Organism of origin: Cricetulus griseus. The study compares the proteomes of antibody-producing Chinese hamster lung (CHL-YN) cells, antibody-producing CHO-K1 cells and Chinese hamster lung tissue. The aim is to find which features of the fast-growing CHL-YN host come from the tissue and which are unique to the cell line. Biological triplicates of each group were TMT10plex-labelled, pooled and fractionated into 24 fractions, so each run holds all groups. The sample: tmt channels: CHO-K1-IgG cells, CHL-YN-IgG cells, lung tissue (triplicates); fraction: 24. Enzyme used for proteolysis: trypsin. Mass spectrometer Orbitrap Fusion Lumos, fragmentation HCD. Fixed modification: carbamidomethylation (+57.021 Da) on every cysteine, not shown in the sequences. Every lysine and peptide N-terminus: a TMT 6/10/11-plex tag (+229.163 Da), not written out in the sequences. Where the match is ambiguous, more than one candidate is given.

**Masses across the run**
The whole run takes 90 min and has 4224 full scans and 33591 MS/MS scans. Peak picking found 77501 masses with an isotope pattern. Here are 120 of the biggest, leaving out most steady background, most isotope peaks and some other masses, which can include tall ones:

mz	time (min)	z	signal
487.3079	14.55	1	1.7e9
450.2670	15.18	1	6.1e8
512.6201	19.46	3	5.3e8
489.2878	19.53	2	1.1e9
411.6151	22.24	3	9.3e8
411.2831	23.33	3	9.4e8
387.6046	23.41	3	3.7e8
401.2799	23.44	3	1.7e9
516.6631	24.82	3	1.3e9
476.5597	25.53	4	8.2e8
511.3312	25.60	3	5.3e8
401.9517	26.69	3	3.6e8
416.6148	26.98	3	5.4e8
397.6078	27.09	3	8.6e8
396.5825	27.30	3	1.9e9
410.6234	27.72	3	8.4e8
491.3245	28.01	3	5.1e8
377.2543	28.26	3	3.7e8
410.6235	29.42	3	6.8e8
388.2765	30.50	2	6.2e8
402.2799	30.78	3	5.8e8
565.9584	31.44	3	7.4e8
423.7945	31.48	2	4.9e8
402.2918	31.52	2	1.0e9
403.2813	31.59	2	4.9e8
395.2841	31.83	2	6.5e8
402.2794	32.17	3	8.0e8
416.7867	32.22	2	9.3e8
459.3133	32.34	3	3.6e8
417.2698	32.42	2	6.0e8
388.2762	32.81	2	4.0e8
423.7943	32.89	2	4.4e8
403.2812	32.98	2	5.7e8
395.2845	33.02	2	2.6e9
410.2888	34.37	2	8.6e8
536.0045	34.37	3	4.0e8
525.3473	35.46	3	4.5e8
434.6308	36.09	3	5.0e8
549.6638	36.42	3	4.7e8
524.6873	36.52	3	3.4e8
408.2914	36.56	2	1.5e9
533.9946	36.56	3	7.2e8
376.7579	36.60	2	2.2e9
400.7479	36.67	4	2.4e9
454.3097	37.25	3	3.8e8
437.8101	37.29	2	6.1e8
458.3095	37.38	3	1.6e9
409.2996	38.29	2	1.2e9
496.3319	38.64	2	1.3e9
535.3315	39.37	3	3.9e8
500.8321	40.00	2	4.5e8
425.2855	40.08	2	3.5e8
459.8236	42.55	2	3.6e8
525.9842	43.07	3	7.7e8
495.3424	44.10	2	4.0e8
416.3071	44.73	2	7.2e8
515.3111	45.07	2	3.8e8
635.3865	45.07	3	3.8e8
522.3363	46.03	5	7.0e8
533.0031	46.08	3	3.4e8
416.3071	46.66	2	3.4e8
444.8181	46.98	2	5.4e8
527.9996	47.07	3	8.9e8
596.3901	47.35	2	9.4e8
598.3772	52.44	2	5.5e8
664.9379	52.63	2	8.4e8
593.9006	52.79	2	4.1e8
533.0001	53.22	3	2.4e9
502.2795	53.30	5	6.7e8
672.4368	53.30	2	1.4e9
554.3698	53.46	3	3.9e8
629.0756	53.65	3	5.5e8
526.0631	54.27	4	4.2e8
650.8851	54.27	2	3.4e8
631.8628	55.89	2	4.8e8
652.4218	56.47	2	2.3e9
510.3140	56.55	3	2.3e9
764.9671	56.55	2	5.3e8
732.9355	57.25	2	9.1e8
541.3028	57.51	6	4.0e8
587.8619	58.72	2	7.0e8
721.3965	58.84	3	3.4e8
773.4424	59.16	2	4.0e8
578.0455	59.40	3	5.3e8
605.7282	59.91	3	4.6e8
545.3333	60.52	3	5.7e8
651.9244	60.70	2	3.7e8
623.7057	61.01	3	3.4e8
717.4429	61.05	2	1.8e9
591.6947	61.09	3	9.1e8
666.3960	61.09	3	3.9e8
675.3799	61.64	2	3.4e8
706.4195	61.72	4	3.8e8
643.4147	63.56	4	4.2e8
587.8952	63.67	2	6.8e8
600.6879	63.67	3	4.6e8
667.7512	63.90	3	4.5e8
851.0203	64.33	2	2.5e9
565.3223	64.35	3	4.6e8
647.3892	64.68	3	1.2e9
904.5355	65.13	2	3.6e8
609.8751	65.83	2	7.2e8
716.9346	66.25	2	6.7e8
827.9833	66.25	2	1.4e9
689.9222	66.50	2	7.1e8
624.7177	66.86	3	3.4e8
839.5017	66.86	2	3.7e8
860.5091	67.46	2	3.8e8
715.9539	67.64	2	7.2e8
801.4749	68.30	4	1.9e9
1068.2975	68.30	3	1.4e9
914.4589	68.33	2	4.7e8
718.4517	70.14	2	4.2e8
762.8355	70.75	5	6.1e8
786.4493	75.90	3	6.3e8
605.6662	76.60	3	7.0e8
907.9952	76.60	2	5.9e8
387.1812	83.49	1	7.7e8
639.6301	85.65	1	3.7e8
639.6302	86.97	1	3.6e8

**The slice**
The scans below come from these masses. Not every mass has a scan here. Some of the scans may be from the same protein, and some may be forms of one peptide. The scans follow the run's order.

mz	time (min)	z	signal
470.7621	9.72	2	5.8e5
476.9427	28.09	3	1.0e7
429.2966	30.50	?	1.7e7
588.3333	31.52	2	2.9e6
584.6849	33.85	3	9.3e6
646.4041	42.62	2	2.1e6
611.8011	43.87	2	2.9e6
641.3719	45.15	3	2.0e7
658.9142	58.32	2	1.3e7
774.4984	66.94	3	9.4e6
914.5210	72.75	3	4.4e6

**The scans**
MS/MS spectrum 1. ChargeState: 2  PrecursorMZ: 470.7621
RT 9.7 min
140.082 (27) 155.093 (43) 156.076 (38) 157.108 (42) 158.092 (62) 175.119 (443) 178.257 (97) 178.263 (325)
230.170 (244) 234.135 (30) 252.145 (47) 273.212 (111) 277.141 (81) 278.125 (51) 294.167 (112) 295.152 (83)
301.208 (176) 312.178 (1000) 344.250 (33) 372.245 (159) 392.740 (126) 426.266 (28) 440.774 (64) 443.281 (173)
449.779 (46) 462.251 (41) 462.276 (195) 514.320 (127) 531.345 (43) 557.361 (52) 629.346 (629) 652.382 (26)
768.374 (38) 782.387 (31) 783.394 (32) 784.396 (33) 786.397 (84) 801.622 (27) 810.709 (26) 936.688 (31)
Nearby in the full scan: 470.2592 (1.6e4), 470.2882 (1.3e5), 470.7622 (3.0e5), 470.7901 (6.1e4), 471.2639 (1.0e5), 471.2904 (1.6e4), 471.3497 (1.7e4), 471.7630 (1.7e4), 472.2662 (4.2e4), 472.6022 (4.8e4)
Identified fragments: 157.108: y1-H2O; 158.092: y1-NH3; 175.119: y1; 230.170: whole tag; 273.212: a1; 294.167: y2-H2O; 295.152: y2-NH3; 301.208: b1; 312.178: y2; 344.250: a2; 372.245: b2; 443.281: b3; 462.251: prec-NH3++; 514.320: b4; 629.346: b5
Shortlist:
* AAAADHR (prob. 85%)

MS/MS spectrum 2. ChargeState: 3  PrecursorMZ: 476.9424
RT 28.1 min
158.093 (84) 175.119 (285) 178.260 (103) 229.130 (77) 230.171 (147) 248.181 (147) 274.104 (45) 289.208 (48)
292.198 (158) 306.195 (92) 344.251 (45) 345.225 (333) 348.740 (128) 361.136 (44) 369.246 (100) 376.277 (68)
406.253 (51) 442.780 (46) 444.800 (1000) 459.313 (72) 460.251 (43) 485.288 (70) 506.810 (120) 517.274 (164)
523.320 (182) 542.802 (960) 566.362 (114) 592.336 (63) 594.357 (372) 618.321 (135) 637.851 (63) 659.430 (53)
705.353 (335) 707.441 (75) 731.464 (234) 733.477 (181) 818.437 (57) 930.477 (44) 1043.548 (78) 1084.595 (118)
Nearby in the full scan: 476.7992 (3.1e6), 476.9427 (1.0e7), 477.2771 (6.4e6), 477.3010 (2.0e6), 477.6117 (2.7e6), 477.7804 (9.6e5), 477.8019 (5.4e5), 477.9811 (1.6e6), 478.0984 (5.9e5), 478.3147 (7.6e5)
Identified fragments: 158.093: y1-NH3; 175.119: y1; 229.130: y2-NH3; 230.171: whole tag; 274.104: internal TGD; 306.195: b4++; 345.225: y3; 361.136: internal STGD; 406.253: b6++; 460.251: y4; 485.288: b8++; 517.274: y5; 523.320: b3-NH3; 542.802: b9++; 592.336: b10++; 594.357: b4-NH3; 618.321: y6; 705.353: y7; 707.441: b5-NH3; 818.437: y8; 1043.548: y11; 1084.595: b9
Shortlist:
* RPGAISTGDVAR (prob. 99%)

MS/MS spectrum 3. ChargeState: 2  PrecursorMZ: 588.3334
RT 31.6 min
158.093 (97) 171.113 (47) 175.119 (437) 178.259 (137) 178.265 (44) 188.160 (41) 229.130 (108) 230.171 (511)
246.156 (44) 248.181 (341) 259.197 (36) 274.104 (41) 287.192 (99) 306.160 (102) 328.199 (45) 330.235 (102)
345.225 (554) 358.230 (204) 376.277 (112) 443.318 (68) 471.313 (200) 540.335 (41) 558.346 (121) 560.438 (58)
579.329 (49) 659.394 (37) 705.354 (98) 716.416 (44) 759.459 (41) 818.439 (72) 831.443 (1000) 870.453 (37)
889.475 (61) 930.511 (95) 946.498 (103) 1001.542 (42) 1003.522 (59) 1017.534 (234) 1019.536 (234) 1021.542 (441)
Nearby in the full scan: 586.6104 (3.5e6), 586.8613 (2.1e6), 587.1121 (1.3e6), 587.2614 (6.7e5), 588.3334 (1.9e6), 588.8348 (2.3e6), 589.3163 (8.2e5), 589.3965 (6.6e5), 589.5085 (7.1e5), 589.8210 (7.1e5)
Relative to scan 2, the neutral mass is about 253.15 Da lighter. Shared peaks include scan 2's y1, y3, y7 and y8. Moved by the same mass: that scan's b9 to 831.443 (b7 here).
Identified fragments: 158.093: y1-NH3; 171.113: internal VA; 175.119: y1; 229.130: y2-NH3; 230.171: whole tag; 246.156: y2; 259.197: a1; 274.104: internal TGD; 287.192: b1; 328.199: y3-NH3; 330.235: a2; 345.225: y3; 358.230: b2; 443.318: a3; 471.313: b3; 540.335: b4-H2O; 558.346: b4; 579.329: prec-H2O++; 659.394: b5; 705.354: y7; 716.416: b6; 818.439: y8; 831.443: b7; 889.475: y9; 930.511: b8; 1001.542: b9
Shortlist:
* GAISTGDVAR (prob. 99%)

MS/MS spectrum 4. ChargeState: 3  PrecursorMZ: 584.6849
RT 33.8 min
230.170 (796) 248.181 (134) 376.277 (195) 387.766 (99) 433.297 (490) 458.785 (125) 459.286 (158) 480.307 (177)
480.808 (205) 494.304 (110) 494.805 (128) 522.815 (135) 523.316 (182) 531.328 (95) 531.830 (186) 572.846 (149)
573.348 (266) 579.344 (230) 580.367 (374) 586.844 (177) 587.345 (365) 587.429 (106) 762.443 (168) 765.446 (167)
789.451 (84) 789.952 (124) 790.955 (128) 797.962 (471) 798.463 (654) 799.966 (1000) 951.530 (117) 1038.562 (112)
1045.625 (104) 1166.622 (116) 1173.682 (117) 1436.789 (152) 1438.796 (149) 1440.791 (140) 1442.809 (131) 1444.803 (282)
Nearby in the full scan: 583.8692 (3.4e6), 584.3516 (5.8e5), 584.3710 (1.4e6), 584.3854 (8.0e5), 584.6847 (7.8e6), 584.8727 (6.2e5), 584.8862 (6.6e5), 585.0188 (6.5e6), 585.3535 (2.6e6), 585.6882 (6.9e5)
Identified fragments: 230.170: whole tag; 376.277: y1; 433.297: y2; 458.785: b5++; 494.304: b6++; 494.805: b6++ iso1; 522.815: b7++; 580.367: y3; 586.844: b8++; 587.429: b1; 765.446: y5
Shortlist:
* KQSGGAGQFGK (prob. 99%)

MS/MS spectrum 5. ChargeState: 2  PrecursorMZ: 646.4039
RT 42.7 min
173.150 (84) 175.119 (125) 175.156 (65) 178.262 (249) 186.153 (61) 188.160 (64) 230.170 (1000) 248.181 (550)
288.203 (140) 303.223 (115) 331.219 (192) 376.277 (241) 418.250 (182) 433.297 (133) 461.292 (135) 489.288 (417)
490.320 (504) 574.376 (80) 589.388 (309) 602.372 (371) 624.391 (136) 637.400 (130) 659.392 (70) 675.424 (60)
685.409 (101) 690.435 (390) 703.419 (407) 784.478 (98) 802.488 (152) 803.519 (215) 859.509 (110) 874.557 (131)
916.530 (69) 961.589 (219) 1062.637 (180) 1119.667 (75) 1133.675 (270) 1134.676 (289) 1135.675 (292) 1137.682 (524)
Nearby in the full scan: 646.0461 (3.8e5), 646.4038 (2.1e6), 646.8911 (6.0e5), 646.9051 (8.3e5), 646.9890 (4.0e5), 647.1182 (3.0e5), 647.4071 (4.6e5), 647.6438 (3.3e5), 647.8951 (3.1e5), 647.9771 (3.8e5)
Identified fragments: 230.170: whole tag; 303.223: a1; 331.219: b1; 376.277: y1; 418.250: b2; 433.297: y2; 461.292: a3; 489.288: b3; 490.320: y3; 574.376: a4; 589.388: y4; 602.372: b4; 637.400: prec-H2O++; 675.424: a5; 685.409: b5-H2O; 690.435: y5; 703.419: b5; 784.478: b6-H2O; 802.488: b6; 803.519: y6; 859.509: b7; 874.557: y7; 916.530: b8; 961.589: y8
Shortlist:
* TSALTVGGK (prob. 99%)

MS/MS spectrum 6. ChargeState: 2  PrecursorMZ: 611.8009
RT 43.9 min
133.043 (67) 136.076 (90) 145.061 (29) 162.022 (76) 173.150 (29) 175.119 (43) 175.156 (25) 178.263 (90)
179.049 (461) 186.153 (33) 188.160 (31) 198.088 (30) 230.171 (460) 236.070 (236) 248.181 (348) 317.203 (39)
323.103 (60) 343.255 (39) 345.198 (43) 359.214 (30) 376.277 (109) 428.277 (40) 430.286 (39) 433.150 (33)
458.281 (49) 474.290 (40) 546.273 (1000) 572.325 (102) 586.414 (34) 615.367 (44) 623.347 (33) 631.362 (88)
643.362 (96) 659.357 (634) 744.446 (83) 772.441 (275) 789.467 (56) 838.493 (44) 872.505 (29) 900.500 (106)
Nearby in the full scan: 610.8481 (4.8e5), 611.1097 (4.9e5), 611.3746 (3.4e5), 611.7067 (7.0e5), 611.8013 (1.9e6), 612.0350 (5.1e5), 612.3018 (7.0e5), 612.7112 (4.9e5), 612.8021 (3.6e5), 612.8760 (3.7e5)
Identified fragments: 133.043: imm C(cam); 145.061: internal SG; 179.049: y1; 230.171: whole tag; 236.070: y2; 317.203: b1; 323.103: y3; 433.150: y4-H2O; 546.273: b4; 631.362: a5; 659.357: b5; 744.446: a6; 772.441: b6; 872.505: a7; 900.500: b7
Shortlist:
* SGGDILQSGC (prob. 99%)

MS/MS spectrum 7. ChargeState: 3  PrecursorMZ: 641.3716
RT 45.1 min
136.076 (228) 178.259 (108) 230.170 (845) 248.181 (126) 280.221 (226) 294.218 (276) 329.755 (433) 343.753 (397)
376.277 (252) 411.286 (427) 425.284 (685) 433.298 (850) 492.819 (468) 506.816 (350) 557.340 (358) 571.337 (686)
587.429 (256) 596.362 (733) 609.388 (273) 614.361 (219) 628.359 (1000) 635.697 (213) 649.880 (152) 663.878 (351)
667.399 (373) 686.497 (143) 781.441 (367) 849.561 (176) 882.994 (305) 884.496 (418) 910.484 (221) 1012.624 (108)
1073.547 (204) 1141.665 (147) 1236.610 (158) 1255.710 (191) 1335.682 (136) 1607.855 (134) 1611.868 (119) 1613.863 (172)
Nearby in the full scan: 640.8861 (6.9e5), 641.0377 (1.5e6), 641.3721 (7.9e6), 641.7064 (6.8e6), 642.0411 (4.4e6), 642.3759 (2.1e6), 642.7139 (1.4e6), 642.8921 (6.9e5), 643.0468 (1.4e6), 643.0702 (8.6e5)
Identified fragments: 136.076: imm Y; 230.170: whole tag; 294.218: b1++; 343.753: b2++; 376.277: y1; 425.284: b3++; 433.298: y2; 506.816: b4++; 571.337: b5++; 587.429: b1; 596.362: y3; 628.359: b6++; 635.697: prec-NH3+++; 663.878: b7++; 667.399: y4; 686.497: b2; 781.441: y5; 849.561: b3; 910.484: y6; 1012.624: b4; 1073.547: y7; 1141.665: b5; 1236.610: y8; 1255.710: b6; 1335.682: y9
Shortlist:
* KVYYENAYGK (prob. 99%)

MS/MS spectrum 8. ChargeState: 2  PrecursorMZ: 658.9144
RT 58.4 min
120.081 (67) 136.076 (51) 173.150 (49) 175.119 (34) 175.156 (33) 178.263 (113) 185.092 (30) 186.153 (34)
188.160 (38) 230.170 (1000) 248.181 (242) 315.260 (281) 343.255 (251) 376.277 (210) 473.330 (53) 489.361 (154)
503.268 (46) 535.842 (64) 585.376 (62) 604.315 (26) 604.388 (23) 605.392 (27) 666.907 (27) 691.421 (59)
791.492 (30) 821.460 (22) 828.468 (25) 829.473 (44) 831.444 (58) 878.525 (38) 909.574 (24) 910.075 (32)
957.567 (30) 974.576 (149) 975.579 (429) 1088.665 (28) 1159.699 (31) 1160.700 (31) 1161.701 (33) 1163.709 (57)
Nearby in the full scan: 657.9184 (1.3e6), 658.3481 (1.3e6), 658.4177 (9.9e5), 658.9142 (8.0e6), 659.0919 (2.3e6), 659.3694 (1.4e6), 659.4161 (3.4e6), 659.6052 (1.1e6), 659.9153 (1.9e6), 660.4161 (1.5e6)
Identified fragments: 230.170: whole tag; 315.260: a1; 343.255: b1; 376.277: y1; 489.361: y2; 604.388: y3; 691.421: y4; 828.468: b6; 974.576: y7
Shortlist:
* IPSVSDLK (prob. 99%)

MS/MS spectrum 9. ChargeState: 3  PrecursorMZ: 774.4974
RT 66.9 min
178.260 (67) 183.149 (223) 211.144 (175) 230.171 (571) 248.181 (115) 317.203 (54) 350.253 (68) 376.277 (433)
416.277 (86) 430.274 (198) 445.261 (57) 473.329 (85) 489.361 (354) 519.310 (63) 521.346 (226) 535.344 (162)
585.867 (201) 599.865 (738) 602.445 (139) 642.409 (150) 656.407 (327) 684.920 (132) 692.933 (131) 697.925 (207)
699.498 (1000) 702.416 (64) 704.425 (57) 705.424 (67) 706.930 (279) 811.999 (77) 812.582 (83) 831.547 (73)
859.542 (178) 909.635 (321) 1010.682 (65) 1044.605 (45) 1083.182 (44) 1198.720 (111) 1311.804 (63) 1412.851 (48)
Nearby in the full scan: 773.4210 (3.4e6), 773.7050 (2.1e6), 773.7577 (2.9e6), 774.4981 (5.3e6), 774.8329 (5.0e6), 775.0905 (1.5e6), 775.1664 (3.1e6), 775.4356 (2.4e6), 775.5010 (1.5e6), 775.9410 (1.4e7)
Identified fragments: 183.149: internal PI-CO; 211.144: internal PI; 230.171: whole tag; 317.203: b1; 350.253: y4++; 376.277: y1; 430.274: b4++; 445.261: b2; 489.361: y2; 535.344: b6++; 599.865: b7++; 602.445: y3; 656.407: b8++; 697.925: b9-H2O++; 699.498: y4; 706.930: b9++; 811.999: b11++; 812.582: y5; 831.547: a4; 859.542: b4; 909.635: y6; 1010.682: y7; 1198.720: b7; 1311.804: b8; 1412.851: b9
Shortlist:
* SQGKPIELTPLPLLK (prob. 99%)

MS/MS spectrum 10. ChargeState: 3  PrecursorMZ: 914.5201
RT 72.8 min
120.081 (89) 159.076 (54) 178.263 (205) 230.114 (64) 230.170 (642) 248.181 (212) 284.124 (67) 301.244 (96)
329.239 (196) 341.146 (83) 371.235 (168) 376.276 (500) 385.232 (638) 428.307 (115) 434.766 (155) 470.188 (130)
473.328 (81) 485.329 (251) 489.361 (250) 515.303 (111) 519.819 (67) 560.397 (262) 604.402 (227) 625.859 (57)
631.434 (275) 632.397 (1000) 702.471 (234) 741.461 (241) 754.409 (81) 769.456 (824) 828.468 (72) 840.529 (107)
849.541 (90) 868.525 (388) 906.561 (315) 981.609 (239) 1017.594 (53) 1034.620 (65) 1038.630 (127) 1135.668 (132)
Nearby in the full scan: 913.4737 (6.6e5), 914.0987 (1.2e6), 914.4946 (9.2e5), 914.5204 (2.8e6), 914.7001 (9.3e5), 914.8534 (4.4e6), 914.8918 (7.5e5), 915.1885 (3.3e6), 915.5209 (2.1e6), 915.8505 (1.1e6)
Identified fragments: 120.081: imm F; 230.114: internal TQ; 230.170: whole tag; 284.124: internal PN(+0.98)A; 301.244: a1; 329.239: b1; 341.146: internal GPN(+0.98)A; 376.276: y1; 385.232: b5++; 428.307: b2; 434.766: b6++; 470.188: internal PN(+0.98)AGE; 485.329: b3; 489.361: y2; 519.819: b8++; 560.397: y3; 604.402: a4; 625.859: b10++; 631.434: y4; 632.397: b4; 702.471: y5; 741.461: a5; 754.409: b13++; 769.456: b5; 840.529: a6; 849.541: y6; 868.525: b6; 906.561: y7; 981.609: b7; 1017.594: y8-NH3; 1034.620: y8; 1038.630: b8
Shortlist:
* VVGFHVLGPN(+0.98)AGEVTQGFAAALK (prob. 95%)

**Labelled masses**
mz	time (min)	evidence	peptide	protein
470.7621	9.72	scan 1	AAAADHR	Gfm1
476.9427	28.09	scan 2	RPGAISTGDVAR	Mrpl3
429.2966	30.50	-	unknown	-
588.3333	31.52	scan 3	GAISTGDVAR	Mrpl3
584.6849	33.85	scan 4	KQSGGAGQFGK	Gfm1
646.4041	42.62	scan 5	TSALTVGGK	Mrpl3
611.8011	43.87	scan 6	SGGDILQSGC	Thioredoxin reductase 1, cytoplasmic (A0A8C2M8P0)
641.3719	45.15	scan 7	KVYYENAYGK	Thioredoxin reductase 1, cytoplasmic (A0A8C2M8P0)
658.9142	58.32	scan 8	IPSVSDLK	Gfm1
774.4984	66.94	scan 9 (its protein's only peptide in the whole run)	SQGKPIELTPLPLLK	Ppp2r5e (rests on one peptide)
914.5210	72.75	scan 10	VVGFHVLGPN(+0.98)AGEVTQGFAAALK	Thioredoxin reductase 1, cytoplasmic (A0A8C2M8P0)

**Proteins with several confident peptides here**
- Scans 1, 4 and 8: 3 peptides of Elongation factor G, mitochondrial (Gfm1, G3I518). These scans cover residues 245-251, 274-281 and 541-551 of its 751 residues.
- Scans 2, 3 and 5: 3 peptides of Large ribosomal subunit protein uL3m (Mrpl3, A0A8C2MBR8). These scans cover residues 142-150 and 239-250 of its 348 residues.
- Scans 6, 7 and 10: 3 peptides of Thioredoxin reductase 1, cytoplasmic (A0A8C2M8P0). These scans cover residues 262-271, 573-595 and 626-635 of its 635 residues.